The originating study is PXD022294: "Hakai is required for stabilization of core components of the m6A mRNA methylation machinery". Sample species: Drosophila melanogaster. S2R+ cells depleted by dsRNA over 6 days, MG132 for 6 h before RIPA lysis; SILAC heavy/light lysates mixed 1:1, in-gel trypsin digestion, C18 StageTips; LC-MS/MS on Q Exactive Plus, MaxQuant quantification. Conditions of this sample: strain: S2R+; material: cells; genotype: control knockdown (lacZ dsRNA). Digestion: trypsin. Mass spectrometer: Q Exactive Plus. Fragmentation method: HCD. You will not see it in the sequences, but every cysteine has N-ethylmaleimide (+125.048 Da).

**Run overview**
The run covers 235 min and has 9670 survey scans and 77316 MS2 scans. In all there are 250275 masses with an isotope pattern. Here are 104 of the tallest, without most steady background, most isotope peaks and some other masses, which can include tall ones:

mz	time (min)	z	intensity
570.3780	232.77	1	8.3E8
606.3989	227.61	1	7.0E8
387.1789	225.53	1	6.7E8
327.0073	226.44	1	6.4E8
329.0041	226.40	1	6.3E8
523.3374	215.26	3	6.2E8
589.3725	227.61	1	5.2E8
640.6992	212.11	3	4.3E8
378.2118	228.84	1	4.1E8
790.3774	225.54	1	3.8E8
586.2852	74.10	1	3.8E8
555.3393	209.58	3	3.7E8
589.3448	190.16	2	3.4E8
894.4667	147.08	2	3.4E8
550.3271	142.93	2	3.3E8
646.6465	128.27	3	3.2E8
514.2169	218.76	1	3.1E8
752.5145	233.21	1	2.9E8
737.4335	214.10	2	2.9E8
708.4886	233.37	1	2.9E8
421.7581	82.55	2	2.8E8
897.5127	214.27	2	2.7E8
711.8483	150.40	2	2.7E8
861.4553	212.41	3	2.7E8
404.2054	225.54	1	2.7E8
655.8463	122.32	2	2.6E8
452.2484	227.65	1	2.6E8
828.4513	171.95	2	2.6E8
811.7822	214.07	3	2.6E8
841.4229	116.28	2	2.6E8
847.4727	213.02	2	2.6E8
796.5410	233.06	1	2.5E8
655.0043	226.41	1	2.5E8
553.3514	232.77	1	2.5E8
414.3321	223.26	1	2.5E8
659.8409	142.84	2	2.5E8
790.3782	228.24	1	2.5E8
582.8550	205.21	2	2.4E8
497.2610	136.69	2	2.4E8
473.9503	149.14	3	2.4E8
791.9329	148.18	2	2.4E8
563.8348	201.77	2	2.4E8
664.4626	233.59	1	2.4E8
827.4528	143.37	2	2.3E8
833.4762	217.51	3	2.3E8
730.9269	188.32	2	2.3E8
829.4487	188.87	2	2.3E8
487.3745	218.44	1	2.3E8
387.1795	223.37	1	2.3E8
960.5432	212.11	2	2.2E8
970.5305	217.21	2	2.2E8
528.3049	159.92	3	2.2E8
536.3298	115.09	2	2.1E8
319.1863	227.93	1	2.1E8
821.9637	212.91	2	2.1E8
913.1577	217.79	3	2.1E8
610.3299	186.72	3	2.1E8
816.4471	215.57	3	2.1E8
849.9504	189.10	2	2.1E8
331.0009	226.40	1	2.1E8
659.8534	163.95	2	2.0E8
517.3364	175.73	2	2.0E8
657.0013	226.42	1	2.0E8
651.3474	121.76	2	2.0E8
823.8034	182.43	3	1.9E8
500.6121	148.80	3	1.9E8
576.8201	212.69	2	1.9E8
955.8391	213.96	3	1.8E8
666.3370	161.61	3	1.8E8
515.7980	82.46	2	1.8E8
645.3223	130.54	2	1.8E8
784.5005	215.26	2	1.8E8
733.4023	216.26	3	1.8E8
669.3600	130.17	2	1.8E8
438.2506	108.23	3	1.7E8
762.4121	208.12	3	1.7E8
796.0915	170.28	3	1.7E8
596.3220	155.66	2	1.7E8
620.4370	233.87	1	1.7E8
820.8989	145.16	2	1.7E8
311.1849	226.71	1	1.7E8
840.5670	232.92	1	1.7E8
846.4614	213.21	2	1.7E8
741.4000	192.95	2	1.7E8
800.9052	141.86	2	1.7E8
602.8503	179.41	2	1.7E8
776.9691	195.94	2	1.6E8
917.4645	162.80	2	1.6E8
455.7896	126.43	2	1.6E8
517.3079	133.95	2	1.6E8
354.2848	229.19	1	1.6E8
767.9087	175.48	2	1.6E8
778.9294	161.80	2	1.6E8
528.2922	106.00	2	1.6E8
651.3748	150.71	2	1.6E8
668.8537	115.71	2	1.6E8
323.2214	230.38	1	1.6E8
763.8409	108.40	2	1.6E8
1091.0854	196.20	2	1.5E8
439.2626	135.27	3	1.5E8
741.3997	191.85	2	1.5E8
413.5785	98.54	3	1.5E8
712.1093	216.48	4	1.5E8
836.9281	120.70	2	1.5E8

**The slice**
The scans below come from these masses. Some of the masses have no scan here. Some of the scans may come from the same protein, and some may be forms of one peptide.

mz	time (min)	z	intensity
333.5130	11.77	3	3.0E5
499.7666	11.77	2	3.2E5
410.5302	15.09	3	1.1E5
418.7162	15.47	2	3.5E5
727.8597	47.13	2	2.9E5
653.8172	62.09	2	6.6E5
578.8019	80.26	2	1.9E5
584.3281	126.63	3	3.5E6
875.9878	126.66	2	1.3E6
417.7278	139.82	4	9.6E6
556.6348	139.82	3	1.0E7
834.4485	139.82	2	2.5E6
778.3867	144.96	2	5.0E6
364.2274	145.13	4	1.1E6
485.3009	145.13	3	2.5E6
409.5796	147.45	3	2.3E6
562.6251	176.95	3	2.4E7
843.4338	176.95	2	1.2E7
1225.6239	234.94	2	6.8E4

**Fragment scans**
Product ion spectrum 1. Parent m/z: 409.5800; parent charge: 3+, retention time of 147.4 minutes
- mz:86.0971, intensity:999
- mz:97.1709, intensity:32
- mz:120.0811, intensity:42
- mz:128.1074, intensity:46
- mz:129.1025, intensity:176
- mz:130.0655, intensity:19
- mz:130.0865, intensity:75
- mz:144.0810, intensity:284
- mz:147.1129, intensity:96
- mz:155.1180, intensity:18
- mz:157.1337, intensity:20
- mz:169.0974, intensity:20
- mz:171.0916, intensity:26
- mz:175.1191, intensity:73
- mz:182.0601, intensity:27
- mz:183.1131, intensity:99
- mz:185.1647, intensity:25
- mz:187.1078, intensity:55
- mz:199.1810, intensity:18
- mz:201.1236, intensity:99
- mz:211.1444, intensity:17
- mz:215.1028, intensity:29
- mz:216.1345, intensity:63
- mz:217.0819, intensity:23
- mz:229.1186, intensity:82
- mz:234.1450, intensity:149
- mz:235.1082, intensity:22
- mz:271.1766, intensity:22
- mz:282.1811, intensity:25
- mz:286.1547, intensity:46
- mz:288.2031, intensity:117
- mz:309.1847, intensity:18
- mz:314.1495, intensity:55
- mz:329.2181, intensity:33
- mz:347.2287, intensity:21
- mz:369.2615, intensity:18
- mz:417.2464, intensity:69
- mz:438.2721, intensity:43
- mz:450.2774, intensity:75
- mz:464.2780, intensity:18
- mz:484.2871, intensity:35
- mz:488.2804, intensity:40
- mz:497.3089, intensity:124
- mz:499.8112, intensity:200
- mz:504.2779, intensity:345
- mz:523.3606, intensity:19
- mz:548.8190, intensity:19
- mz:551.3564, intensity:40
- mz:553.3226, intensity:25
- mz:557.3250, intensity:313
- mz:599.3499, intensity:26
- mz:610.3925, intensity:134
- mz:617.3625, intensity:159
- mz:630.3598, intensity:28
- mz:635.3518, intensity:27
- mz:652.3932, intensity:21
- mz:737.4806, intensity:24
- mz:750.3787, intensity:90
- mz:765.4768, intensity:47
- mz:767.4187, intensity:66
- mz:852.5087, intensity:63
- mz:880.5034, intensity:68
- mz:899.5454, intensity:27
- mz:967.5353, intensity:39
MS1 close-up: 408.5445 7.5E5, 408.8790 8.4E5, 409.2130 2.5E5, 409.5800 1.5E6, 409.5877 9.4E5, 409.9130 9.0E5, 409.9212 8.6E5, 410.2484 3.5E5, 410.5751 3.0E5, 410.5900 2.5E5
Ion assignments: 147.1129 is y1 +K | 234.1450 is y2 +S | 347.2287 is y3 +I | 630.3598 is y5 +PW | 899.5454 is y7 +LR | 450.2774 is y7^2+ | 499.8112 is y8^2+ +V | 557.3250 is y9^2+ +D | 229.1186 is b2 +LD | 880.5034 is b7 | 129.1025 is y1-H2O | 130.0865 is y1-NH3 | 216.1345 is y2-H2O | 329.2181 is y3-H2O | 201.1236 is a2 | 852.5087 is a7 | 187.1078 is int(DV-CO) | 215.1028 is int(DV) | 369.2615 is int(VLR) | 484.2871 is int(DVLR) | 553.3226 is int(LRPW) | 86.0971 is immonium L/I
Candidates, best first:
* LDVLRPWISK - 0.99

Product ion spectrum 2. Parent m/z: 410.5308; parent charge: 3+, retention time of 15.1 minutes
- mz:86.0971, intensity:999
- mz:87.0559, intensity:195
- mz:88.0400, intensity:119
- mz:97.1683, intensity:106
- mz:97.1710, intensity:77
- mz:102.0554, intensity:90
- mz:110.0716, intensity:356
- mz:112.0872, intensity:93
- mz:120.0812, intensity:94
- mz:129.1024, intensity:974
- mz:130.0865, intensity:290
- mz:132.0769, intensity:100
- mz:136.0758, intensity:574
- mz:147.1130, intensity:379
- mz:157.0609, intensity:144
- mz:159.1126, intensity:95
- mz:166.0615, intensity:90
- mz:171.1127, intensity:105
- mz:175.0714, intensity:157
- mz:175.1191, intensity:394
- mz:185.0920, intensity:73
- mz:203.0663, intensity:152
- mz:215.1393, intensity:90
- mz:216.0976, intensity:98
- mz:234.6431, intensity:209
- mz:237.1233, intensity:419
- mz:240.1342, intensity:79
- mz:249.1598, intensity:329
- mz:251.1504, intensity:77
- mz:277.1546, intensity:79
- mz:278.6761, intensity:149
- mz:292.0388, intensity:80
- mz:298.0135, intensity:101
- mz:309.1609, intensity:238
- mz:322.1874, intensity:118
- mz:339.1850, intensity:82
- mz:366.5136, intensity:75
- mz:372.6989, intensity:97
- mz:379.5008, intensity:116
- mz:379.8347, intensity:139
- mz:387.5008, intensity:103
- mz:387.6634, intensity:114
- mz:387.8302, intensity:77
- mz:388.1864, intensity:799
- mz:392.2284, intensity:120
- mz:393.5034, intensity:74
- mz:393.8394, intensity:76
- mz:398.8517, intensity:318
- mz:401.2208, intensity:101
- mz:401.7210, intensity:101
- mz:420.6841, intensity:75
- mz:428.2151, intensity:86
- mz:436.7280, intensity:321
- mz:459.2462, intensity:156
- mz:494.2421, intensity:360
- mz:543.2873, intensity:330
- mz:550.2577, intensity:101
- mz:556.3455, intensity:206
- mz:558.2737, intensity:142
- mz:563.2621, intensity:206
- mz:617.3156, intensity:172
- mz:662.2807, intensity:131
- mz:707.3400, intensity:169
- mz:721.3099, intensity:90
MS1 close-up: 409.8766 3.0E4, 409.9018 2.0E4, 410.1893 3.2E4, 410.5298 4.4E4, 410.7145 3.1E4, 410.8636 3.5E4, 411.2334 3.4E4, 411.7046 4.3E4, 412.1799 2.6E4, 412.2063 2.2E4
Ion assignments: 175.1191 is y1 +R | 234.6431 is y3^2+ +HR | 372.6989 is y5^2+ +FE | 436.7280 is y6^2+ +Q | 494.2421 is y7^2+ +D | 558.2737 is y8^2+ +Q | 428.2151 is y6-NH3^2+ | 87.0559 is a1 | 88.0400 is immonium D | 102.0554 is immonium E | 110.0716 is immonium H | 112.0872 is immonium R-NH3 | 120.0812 is immonium F
Candidates, best first:
* NQDQFEHRR - 0.90

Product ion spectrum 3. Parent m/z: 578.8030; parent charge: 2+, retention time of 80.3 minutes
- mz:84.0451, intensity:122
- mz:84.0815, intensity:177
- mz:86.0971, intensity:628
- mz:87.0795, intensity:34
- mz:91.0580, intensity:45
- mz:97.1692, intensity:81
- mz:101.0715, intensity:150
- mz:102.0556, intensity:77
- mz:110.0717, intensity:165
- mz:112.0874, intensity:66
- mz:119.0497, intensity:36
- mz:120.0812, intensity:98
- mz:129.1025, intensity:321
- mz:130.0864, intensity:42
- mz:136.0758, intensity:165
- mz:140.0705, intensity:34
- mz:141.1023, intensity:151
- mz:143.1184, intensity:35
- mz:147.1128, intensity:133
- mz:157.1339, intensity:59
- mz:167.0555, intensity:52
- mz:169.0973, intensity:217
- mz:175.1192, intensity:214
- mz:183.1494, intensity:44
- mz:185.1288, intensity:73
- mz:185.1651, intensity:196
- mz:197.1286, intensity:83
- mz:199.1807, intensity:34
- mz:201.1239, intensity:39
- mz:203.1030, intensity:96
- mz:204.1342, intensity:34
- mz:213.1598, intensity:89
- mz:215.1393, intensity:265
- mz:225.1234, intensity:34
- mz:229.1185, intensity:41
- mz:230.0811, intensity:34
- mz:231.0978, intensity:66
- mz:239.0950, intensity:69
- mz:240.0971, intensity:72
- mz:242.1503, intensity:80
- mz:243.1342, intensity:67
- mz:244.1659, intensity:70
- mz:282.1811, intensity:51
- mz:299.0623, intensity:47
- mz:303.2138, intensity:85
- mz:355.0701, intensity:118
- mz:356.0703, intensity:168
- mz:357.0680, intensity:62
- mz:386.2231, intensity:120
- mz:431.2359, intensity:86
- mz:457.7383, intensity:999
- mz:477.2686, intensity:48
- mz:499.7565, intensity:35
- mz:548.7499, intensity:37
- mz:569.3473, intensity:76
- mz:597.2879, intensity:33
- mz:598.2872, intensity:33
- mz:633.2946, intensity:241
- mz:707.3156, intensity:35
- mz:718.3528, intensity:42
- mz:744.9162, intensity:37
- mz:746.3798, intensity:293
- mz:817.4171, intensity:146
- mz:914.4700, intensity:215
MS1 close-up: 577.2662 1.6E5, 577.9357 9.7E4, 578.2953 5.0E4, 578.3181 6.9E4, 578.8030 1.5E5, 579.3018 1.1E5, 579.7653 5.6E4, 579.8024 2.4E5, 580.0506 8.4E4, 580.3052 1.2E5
Ion assignments: 175.1192 is y1 +R | 431.2359 is y3 +QQ | 633.2946 is y5 +SD | 746.3798 is y6 +L | 817.4171 is y7 +A | 914.4700 is y8 +P | 457.7383 is y8^2+ | 243.1342 is b2 +EL | 225.1234 is b2-H2O | 102.0556 is a1 | 215.1393 is a2 | 141.1023 is int(PA-CO) | 157.1339 is int(AL-CO) | 169.0973 is int(PA) | 185.1288 is int(AL) | 201.1239 is int(LS) | 282.1811 is int(LPA) | 84.0451 is immonium E-H2O | 86.0971 is immonium L/I | 101.0715 is immonium Q | 112.0874 is immonium R-NH3
Candidates, best first:
* ELPALSDQQR - 0.99

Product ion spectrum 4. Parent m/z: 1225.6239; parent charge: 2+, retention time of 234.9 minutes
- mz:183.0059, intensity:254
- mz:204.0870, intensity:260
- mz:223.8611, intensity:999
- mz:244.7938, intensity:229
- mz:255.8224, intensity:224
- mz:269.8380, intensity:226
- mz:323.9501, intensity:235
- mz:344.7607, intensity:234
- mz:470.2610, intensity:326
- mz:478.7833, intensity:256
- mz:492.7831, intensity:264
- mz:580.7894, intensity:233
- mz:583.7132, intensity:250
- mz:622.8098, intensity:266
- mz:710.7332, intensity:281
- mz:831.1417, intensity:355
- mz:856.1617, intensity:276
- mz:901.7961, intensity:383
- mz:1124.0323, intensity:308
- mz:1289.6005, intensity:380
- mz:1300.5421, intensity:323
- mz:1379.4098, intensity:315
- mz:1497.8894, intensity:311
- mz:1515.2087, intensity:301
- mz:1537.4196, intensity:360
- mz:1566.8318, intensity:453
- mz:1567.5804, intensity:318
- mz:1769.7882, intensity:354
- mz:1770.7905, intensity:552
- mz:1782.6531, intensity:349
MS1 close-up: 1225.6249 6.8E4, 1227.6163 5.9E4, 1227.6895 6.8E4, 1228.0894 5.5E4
Ion assignments: none
Candidates, best first: unknown

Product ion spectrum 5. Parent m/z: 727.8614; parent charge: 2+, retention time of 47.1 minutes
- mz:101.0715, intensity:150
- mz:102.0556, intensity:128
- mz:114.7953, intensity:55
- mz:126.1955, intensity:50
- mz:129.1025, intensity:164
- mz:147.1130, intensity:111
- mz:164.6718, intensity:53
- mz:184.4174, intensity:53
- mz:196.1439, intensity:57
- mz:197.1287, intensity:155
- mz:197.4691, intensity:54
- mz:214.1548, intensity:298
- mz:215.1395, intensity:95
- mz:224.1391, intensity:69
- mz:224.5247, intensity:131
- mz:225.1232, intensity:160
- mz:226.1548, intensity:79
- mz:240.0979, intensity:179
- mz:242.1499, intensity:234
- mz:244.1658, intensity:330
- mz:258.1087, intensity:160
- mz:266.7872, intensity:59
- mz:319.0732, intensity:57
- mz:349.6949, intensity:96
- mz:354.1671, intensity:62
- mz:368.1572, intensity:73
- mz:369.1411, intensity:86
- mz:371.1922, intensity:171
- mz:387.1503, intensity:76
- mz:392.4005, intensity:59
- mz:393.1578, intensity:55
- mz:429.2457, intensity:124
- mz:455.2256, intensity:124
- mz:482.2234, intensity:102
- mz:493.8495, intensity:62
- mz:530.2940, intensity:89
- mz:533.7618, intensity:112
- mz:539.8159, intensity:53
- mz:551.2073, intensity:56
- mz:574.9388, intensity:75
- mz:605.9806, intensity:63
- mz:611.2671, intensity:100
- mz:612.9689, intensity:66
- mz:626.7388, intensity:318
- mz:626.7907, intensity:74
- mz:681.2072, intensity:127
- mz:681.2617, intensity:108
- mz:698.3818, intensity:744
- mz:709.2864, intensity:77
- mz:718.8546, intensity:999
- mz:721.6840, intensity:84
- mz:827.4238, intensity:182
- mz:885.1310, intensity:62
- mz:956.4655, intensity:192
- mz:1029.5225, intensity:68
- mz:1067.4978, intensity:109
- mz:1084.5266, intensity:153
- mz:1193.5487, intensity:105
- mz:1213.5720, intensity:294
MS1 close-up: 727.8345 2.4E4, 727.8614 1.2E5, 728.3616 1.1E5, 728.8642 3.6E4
Ion assignments: 147.1130 is y1 +K | 244.1658 is y2 +P | 429.2457 is y4 +GQ | 530.2940 is y5 +T | 698.3818 is y7 +PA | 349.6949 is y7^2+ | 827.4238 is y8 +E | 956.4655 is y9 +E | 1084.5266 is y10 +Q | 1213.5720 is y11 +E | 242.1499 is b2 +QL | 371.1922 is b3 +E | 129.1025 is y1-H2O | 226.1548 is y2-H2O | 1067.4978 is y10-NH3 | 533.7618 is y10-H2O^2+ | 224.1391 is b2-H2O | 225.1232 is b2-NH3 | 354.1671 is b3-NH3 | 482.2234 is b4-NH3 | 611.2671 is b5-NH3 | 1193.5487 is b11-H2O | 101.0715 is a1 | 214.1548 is a2 | 718.8546 is parent-H2O^2+ | 240.0979 is int(EQ-H2O) | 258.1087 is int(EQ) | 369.1411 is int(EQE-H2O) | 387.1503 is int(EQE) | 455.2256 is int(PATGQ) | 102.0556 is immonium E
Candidates, best first:
* QLEQEEPATGQPK - 0.99

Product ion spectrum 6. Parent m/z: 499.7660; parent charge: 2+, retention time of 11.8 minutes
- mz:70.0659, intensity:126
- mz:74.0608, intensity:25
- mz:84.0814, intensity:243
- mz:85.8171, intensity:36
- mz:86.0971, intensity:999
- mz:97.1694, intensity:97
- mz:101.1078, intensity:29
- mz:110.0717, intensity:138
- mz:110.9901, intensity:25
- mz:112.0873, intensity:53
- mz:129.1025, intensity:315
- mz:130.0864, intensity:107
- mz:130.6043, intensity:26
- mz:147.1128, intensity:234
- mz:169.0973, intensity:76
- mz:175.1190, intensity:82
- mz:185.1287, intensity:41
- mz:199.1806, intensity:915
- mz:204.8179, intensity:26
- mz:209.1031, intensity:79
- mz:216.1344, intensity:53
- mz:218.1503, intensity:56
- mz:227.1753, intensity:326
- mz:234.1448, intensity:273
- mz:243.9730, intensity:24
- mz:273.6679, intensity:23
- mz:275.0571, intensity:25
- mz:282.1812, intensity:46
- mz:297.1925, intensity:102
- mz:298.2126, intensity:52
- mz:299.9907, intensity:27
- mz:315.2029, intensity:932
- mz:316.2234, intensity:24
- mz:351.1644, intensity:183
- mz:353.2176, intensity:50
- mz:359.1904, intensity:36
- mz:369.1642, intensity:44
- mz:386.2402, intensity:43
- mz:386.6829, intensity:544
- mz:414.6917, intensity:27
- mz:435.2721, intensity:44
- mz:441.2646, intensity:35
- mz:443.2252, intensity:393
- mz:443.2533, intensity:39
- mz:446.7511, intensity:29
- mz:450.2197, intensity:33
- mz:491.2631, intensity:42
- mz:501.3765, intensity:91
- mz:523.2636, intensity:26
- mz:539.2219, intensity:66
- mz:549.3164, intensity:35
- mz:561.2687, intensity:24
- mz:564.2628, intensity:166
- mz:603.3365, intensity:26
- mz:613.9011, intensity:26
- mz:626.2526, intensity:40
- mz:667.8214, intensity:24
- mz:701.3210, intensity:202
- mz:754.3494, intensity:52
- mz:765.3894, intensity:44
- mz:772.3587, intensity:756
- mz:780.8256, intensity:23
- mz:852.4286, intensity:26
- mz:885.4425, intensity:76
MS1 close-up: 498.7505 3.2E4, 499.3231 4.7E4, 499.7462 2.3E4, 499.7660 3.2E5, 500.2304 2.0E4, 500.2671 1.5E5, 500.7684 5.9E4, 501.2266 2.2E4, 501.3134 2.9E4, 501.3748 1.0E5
Ion assignments: 147.1128 is y1 +K | 234.1448 is y2 +S | 450.2197 is y4 +SE | 564.2628 is y5 +N | 701.3210 is y6 +H | 351.1644 is y6^2+ | 772.3587 is y7 +A | 386.6829 is y7^2+ | 885.4425 is y8 +I | 443.2252 is y8^2+ | 227.1753 is b2 +II | 298.2126 is b3 +A | 435.2721 is b4 +H | 549.3164 is b5 +N | 765.3894 is b7 +SE | 852.4286 is b8 +S | 129.1025 is y1-H2O | 130.0864 is y1-NH3 | 216.1344 is y2-H2O | 754.3494 is y7-H2O | 199.1806 is a2 | 185.1287 is int(IA) | 209.1031 is int(AH) | 84.0814 is immonium K-NH3 | 86.0971 is immonium L/I | 101.1078 is immonium K | 110.0717 is immonium H
Candidates, best first:
* IIAHNSESK - 0.99

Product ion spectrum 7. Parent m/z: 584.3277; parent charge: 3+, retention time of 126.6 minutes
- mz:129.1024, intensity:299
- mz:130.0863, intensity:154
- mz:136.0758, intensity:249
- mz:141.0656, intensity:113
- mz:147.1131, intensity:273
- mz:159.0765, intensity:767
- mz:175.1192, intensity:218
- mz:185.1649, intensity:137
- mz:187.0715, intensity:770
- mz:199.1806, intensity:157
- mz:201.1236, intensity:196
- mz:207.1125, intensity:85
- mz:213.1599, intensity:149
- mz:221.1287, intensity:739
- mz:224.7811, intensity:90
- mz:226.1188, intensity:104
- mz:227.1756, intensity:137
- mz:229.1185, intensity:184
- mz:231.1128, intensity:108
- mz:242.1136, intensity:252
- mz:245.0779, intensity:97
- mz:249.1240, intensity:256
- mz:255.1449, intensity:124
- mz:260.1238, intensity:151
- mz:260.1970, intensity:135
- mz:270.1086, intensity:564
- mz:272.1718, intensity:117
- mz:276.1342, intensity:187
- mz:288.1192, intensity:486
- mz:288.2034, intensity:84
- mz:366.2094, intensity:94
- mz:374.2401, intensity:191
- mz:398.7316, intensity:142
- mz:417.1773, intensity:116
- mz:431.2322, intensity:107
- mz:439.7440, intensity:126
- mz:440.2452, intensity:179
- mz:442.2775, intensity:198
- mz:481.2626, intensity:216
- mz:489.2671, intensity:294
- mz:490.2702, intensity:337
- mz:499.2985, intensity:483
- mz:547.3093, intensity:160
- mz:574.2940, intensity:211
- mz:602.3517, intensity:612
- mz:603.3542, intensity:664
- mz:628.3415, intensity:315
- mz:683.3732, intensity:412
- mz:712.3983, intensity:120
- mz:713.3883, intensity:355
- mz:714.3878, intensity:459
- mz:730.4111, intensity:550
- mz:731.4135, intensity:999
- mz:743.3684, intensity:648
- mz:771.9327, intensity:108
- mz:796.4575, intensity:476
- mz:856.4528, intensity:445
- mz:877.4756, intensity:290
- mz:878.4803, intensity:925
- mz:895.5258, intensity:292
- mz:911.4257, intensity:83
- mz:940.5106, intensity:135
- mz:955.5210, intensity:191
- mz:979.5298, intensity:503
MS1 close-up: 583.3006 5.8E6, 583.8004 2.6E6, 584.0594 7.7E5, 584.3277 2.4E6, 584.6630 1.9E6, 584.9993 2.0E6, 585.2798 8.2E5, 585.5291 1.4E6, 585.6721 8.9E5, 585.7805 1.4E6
Ion assignments: 175.1192 is y1 +R | 442.2775 is y4 +PAV | 499.2985 is y5 +G | 628.3415 is y6 +E | 743.3684 is y7 +D | 856.4528 is y8 +L | 955.5210 is y9 +V | 683.3732 is b6 | 796.4575 is b7 +I | 398.7316 is b7^2+ | 895.5258 is b8 +V | 226.1188 is b2-NH3
Candidates, best first:
* NKPETIIVLDEGPAVR - 0.99
Apparently also in the isolation window: DATFQLDNLK, charge 2, m/z 582.80; its peaks: 147.1131 is y1 | 187.0715 is b2 | 260.1970 is y2 | 288.1192 is b3 | 374.2401 is y3 | 489.2671 is y4 | 602.3517 is y5 | 730.4111 is y6 | 877.4756 is y7

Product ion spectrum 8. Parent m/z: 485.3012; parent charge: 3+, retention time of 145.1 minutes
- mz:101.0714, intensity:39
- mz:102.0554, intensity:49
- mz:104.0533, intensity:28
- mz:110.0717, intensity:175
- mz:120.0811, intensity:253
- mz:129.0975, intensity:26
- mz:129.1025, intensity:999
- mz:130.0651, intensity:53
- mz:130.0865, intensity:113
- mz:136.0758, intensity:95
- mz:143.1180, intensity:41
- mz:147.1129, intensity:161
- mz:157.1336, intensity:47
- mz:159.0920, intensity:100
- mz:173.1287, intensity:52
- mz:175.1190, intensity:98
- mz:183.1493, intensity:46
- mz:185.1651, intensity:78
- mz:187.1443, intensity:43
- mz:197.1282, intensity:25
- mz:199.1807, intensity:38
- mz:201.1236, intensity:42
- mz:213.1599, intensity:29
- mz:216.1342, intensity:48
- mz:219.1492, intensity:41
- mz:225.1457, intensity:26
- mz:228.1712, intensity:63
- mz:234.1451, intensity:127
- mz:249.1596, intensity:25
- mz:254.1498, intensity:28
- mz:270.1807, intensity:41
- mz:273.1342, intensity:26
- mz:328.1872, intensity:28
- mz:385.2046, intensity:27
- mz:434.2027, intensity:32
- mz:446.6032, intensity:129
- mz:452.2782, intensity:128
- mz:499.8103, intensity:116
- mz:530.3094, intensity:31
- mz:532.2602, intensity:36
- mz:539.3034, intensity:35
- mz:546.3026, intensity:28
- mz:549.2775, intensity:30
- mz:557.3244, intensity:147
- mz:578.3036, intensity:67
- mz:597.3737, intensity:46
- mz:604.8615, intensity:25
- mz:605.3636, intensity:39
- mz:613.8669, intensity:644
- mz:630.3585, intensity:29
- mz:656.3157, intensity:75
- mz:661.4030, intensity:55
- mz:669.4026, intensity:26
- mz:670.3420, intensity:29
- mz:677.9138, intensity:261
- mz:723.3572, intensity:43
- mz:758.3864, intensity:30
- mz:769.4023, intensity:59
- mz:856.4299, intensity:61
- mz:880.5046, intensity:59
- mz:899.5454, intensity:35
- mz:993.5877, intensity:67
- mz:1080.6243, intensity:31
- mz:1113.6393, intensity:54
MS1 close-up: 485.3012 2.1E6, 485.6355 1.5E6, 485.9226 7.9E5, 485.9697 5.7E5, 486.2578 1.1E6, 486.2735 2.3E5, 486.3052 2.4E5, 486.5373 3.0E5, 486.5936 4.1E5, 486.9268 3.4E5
Relative to scan 1, this peptide measures about 227.16 Da heavier. The peaks in common include that scan's y1, y2, y5, y7, y8^2+ and y9^2+.
Ion assignments: 147.1129 is y1 +K | 234.1451 is y2 +S | 630.3585 is y5 +PWI | 899.5454 is y7 +LR | 499.8103 is y8^2+ +V | 1113.6393 is y9 +D | 557.3244 is y9^2+ | 613.8669 is y10^2+ +L | 677.9138 is y11^2+ +K | 452.2782 is y11^3+ | 228.1712 is b2 +VK | 129.1025 is y1-H2O | 130.0865 is y1-NH3 | 216.1342 is y2-H2O | 604.8615 is y10-H2O^2+ | 669.4026 is y11-NH3^2+ | 328.1872 is int(LDV) | 159.0920 is immonium W
Candidates, best first:
* VKLDVLRPWISK - 0.99

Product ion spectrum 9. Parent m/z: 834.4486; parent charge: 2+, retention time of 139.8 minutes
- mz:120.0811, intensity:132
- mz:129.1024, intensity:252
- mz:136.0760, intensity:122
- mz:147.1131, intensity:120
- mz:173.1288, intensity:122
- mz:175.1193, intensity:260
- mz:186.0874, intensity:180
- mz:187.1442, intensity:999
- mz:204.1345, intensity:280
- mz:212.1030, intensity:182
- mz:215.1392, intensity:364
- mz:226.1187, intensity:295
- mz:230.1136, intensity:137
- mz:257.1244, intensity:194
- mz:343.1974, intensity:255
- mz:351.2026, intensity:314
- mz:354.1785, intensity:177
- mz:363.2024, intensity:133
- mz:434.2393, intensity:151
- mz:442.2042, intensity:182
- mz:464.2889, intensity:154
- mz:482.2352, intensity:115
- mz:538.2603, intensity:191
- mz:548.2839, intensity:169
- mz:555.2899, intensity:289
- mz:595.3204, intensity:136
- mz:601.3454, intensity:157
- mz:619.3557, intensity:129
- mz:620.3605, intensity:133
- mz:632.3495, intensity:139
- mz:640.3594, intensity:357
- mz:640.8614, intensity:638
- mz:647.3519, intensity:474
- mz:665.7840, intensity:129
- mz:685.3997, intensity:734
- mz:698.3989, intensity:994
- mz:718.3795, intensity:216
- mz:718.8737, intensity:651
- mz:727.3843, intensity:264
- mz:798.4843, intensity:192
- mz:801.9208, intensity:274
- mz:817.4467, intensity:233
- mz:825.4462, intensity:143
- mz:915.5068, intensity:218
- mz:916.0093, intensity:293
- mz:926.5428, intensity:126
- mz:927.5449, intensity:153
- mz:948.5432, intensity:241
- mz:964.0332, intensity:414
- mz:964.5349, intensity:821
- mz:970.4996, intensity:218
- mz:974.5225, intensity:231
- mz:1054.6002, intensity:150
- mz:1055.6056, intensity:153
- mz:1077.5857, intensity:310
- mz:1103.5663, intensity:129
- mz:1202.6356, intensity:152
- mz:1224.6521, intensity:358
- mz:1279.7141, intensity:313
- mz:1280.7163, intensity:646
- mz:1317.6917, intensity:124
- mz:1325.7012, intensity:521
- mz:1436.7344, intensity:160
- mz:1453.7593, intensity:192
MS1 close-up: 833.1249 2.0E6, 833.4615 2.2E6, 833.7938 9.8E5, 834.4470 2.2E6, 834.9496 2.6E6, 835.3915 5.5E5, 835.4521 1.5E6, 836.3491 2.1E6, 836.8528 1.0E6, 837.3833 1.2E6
Ion assignments: 147.1131 is y1 +K | 204.1345 is y2 +G | 351.2026 is y3 +F | 464.2889 is y4 +L | 601.3454 is y5 +H | 698.3989 is y6 +P | 948.5432 is y8 +LH | 1077.5857 is y9 +E | 1224.6521 is y10 +F | 1325.7012 is y11 +T | 1453.7593 is y12 +Q | 727.3843 is y12^2+ | 215.1392 is b2 +TI | 343.1974 is b3 +Q | 970.4996 is b8 | 1317.6917 is b11 +PHL | 129.1024 is y1-H2O | 1436.7344 is y12-NH3 | 718.3795 is y12-H2O^2+ | 718.8737 is y12-NH3^2+ | 187.1442 is a2 | 825.4462 is parent-H2O^2+ | 212.1030 is int(QT-H2O) | 230.1136 is int(QT) | 120.0811 is immonium F
Candidates, best first:
* TIQTFELHPHLFGK - 0.99

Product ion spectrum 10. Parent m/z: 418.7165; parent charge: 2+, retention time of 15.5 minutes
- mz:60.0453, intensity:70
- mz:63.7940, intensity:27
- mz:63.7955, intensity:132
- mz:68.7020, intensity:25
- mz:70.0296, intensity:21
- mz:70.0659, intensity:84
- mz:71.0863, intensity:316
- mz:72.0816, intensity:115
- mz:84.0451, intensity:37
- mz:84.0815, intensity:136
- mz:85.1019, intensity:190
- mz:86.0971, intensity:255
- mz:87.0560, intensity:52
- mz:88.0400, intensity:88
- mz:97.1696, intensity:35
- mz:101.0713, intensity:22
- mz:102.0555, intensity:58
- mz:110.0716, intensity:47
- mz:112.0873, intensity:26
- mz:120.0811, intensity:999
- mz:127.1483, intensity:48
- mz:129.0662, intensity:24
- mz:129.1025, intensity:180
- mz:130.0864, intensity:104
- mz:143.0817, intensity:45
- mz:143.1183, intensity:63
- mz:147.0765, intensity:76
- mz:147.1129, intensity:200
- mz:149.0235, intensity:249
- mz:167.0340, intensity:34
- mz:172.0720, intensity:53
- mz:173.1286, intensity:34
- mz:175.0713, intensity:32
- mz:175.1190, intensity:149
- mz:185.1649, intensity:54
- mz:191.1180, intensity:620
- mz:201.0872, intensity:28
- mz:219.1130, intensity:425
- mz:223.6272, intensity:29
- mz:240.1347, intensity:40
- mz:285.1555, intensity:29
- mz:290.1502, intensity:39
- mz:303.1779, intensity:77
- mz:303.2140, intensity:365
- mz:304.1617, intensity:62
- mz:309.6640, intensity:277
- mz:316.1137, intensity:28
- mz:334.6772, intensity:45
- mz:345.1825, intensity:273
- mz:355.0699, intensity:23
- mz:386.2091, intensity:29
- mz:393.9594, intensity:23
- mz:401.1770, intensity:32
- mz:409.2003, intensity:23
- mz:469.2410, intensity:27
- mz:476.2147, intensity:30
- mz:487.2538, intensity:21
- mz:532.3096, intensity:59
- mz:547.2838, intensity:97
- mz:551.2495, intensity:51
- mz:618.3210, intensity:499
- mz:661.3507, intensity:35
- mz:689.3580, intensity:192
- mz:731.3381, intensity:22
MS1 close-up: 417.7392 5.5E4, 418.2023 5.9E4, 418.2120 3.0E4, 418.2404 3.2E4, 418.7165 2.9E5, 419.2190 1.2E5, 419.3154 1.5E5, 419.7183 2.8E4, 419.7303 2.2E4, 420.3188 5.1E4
Ion assignments: 175.1190 is y1 +R | 303.2140 is y2 +K | 547.2838 is y4 +ED | 618.3210 is y5 +A | 309.6640 is y5^2+ | 689.3580 is y6 +A | 345.1825 is y6^2+ | 219.1130 is b2 +FA | 290.1502 is b3 +A | 191.1180 is a2 | 143.0817 is int(AA) | 201.0872 is int(AE) | 316.1137 is int(AED) | 84.0451 is immonium E-H2O | 84.0815 is immonium K-NH3 | 88.0400 is immonium D | 102.0555 is immonium E | 112.0873 is immonium R-NH3 | 120.0811 is immonium F
Candidates, best first:
* FAAEDKR - 0.45

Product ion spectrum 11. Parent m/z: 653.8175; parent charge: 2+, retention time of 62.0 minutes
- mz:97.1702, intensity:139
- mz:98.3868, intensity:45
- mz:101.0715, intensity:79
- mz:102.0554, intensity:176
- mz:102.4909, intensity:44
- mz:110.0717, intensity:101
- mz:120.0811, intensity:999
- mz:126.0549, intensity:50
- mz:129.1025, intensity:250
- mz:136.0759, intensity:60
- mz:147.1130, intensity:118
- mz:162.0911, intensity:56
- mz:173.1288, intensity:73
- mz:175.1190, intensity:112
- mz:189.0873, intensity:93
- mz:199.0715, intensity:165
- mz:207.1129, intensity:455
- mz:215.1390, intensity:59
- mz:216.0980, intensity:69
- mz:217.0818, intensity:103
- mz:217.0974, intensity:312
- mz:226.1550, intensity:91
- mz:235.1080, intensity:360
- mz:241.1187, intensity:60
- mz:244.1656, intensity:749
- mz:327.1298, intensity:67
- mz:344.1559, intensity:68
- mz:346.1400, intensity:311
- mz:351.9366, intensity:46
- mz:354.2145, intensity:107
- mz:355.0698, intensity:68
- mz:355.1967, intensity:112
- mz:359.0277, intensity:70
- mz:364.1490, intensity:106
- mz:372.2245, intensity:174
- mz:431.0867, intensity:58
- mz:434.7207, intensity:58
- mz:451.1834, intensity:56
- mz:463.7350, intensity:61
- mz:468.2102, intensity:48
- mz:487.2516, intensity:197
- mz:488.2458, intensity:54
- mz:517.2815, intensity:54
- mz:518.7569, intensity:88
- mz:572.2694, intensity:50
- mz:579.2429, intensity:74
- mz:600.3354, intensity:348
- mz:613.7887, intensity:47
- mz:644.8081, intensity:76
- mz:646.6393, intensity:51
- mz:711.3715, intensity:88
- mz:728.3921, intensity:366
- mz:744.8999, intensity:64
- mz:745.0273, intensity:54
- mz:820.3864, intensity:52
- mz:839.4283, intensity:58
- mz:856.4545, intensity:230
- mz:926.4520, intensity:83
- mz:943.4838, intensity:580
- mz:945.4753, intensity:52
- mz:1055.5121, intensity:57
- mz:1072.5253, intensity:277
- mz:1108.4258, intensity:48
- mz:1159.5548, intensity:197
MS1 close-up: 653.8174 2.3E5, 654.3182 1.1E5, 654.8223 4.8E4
Ion assignments: 147.1130 is y1 +K | 244.1656 is y2 +P | 372.2245 is y3 +Q | 487.2516 is y4 +D | 600.3354 is y5 +L | 728.3921 is y6 +Q | 856.4545 is y7 +Q | 943.4838 is y8 +S | 1072.5253 is y9 +E | 1159.5548 is y10 +S | 235.1080 is b2 +FS | 364.1490 is b3 +E | 451.1834 is b4 +S | 579.2429 is b5 +Q | 820.3864 is b7 +QL | 129.1025 is y1-H2O | 226.1550 is y2-H2O | 354.2145 is y3-H2O | 355.1967 is y3-NH3 | 711.3715 is y6-NH3 | 839.4283 is y7-NH3 | 926.4520 is y8-NH3 | 463.7350 is y8-NH3^2+ | 1055.5121 is y9-NH3 | 217.0974 is b2-H2O | 346.1400 is b3-H2O | 207.1129 is a2 | 644.8081 is parent-H2O^2+ | 189.0873 is int(SE-CO) | 199.0715 is int(SE-H2O) | 216.0980 is int(SQ) | 217.0818 is int(SE) | 344.1559 is int(SQQ) | 101.0715 is immonium Q | 102.0554 is immonium E | 120.0811 is immonium F
Candidates, best first:
* FSESQQLDQPK - 0.99

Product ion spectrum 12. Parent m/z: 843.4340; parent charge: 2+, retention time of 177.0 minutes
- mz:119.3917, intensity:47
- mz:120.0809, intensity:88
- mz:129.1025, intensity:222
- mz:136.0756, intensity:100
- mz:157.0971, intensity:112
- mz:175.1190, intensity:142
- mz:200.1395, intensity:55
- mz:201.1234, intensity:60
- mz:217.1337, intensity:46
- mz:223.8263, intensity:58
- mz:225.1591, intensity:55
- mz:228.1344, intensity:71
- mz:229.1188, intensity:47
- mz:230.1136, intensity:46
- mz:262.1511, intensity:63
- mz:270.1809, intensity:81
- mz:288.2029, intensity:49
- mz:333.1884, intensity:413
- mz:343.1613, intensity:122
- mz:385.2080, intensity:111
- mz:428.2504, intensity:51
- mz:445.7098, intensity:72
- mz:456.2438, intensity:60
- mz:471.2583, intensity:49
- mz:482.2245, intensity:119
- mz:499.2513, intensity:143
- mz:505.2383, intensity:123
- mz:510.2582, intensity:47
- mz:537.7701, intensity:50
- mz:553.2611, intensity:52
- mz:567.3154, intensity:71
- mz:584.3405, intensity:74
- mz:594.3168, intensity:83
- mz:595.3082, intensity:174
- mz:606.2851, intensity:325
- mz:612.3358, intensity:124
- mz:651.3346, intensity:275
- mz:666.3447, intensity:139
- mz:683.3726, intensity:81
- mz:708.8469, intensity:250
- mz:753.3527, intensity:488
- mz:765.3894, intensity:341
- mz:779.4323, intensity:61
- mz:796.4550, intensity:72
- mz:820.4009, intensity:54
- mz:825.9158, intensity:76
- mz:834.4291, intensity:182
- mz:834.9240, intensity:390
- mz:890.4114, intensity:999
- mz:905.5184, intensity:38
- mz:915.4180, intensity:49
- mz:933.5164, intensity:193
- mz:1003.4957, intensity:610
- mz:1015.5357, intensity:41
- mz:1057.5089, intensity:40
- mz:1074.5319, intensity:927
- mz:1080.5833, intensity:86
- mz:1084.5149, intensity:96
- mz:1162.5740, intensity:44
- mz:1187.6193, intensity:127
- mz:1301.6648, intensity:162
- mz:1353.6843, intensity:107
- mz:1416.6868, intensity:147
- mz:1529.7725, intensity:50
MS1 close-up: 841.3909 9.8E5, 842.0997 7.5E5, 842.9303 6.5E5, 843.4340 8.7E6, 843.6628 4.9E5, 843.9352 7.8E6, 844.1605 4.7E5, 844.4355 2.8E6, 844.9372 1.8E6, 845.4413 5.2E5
Ion assignments: 175.1190 is y1 +R | 262.1511 is y2 +S | 333.1884 is y3 +A | 505.2383 is y5 +GD | 606.2851 is y6 +T | 753.3527 is y7 +F | 890.4114 is y8 +H | 445.7098 is y8^2+ | 1003.4957 is y9 +L | 1074.5319 is y10 +A | 537.7701 is y10^2+ | 1187.6193 is y11 +I | 594.3168 is y11^2+ | 1301.6648 is y12 +N | 651.3346 is y12^2+ | 1416.6868 is y13 +D | 708.8469 is y13^2+ | 1529.7725 is y14 +L | 765.3894 is y14^2+ | 157.0971 is b2 +GV | 270.1809 is b3 +L | 385.2080 is b4 +D | 499.2513 is b5 +N | 612.3358 is b6 +I | 683.3726 is b7 +A | 796.4550 is b8 +L | 933.5164 is b9 +H | 1080.5833 is b10 +F | 1353.6843 is b13 +TGD | 1057.5089 is y10-NH3 | 482.2245 is b5-NH3 | 595.3082 is b6-NH3 | 666.3447 is b7-NH3 | 779.4323 is b8-NH3 | 129.1025 is a2 | 471.2583 is a5 | 584.3405 is a6 | 905.5184 is a9 | 834.4291 is parent-H2O^2+ | 834.9240 is parent-NH3^2+ | 200.1395 is int(NI-CO) | 201.1234 is int(LD-CO) | 228.1344 is int(NI) | 229.1188 is int(LD) | 343.1613 is int(LDN) | 456.2438 is int(LDNI) | 120.0809 is immonium F
Candidates, best first:
* GVLDNIALHFTGDASR - 0.99

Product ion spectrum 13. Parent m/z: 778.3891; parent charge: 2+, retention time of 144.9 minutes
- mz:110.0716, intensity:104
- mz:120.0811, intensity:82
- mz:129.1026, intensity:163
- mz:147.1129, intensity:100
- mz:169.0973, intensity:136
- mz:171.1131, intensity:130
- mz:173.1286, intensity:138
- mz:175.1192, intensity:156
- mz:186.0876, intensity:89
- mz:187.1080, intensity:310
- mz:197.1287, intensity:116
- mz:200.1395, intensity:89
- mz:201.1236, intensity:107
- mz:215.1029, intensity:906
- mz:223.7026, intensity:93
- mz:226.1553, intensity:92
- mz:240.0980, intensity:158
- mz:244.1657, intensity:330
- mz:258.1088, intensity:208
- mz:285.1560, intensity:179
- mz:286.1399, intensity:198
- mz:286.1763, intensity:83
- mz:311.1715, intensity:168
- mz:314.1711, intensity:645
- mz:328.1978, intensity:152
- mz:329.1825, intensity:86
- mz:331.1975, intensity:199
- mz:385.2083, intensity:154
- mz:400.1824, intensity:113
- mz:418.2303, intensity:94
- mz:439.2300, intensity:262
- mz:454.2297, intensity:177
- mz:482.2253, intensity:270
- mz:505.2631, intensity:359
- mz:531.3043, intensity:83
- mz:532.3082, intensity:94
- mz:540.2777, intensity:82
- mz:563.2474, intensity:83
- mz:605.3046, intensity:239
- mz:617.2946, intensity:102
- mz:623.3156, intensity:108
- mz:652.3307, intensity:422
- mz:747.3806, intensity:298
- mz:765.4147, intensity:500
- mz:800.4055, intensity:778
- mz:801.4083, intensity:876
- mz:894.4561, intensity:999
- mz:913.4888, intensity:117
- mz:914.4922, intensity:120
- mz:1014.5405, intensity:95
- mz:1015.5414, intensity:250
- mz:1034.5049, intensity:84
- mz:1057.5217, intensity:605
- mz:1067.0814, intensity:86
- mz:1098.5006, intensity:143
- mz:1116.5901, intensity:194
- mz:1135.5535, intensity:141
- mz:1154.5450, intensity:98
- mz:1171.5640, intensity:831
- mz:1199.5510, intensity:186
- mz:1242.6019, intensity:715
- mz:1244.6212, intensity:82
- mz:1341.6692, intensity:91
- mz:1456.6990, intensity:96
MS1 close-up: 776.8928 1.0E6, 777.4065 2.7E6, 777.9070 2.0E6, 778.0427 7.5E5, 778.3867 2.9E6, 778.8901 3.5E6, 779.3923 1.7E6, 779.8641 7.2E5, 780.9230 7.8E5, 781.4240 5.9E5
Ion assignments: 147.1129 is y1 +K | 244.1657 is y2 +P | 331.1975 is y3 +S | 418.2303 is y4 +S | 505.2631 is y5 +S | 652.3307 is y6 +F | 765.4147 is y7 +L | 894.4561 is y8 +E | 1057.5217 is y9 +Y | 1171.5640 is y10 +N | 1242.6019 is y11 +A | 1341.6692 is y12 +V | 1456.6990 is y13 +D | 215.1029 is b2 +VD | 314.1711 is b3 +V | 385.2083 is b4 +A | 129.1026 is y1-H2O | 226.1553 is y2-H2O | 1154.5450 is y10-NH3 | 482.2253 is b5-NH3 | 187.1080 is a2 | 286.1763 is a3 | 171.1131 is int(VA) | 186.0876 is int(AN) | 285.1560 is int(VAN) | 286.1399 is int(DVA) | 400.1824 is int(DVAN) | 120.0811 is immonium F
Candidates, best first:
* VDVANYELFSSSPK - 0.99

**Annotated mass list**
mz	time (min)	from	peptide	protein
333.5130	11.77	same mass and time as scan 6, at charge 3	IIAHNSESK	LD18032p (Q9VIK7)
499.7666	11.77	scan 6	IIAHNSESK	LD18032p (Q9VIK7)
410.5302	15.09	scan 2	NQDQFEHRR	Srrm1
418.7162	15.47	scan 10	FAAEDKR (only a guess)	LD18032p (Q9VIK7), if the peptide is right
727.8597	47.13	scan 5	QLEQEEPATGQPK	LD18032p (Q9VIK7)
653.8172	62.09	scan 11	FSESQQLDQPK	LD18032p (Q9VIK7)
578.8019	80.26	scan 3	ELPALSDQQR	LD18032p (Q9VIK7)
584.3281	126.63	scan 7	NKPETIIVLDEGPAVR	Srrm1
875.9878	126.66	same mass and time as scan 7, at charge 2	NKPETIIVLDEGPAVR	Srrm1
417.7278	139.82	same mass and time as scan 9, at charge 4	TIQTFELHPHLFGK	LD18032p (Q9VIK7)
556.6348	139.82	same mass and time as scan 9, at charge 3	TIQTFELHPHLFGK	LD18032p (Q9VIK7)
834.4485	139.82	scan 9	TIQTFELHPHLFGK	LD18032p (Q9VIK7)
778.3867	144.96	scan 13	VDVANYELFSSSPK	LD18032p (Q9VIK7)
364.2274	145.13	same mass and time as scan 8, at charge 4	VKLDVLRPWISK	Srrm1
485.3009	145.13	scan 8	VKLDVLRPWISK	Srrm1
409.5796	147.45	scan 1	LDVLRPWISK	Srrm1
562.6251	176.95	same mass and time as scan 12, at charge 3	GVLDNIALHFTGDASR	GEO04055p1 (Q9VZE2)
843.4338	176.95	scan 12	GVLDNIALHFTGDASR	GEO04055p1 (Q9VZE2)
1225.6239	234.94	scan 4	not assigned	-

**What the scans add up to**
- Scans 1, 2, 7 and 8: 4 peptides of Serine/arginine repetitive matrix protein 1 (Srrm1, Q9VU43). These scans cover residues 40-51, 315-323 and 645-660 of its 954 residues.
- Scans 3, 5, 6, 9, 11 and 13: 6 peptides of LD18032p (CG17465, Q9VIK7). These scans cover residues 116-125, 171-194, 406-414, 451-464 and 492-505 of its 1417 residues. Scan 10 may belong here too.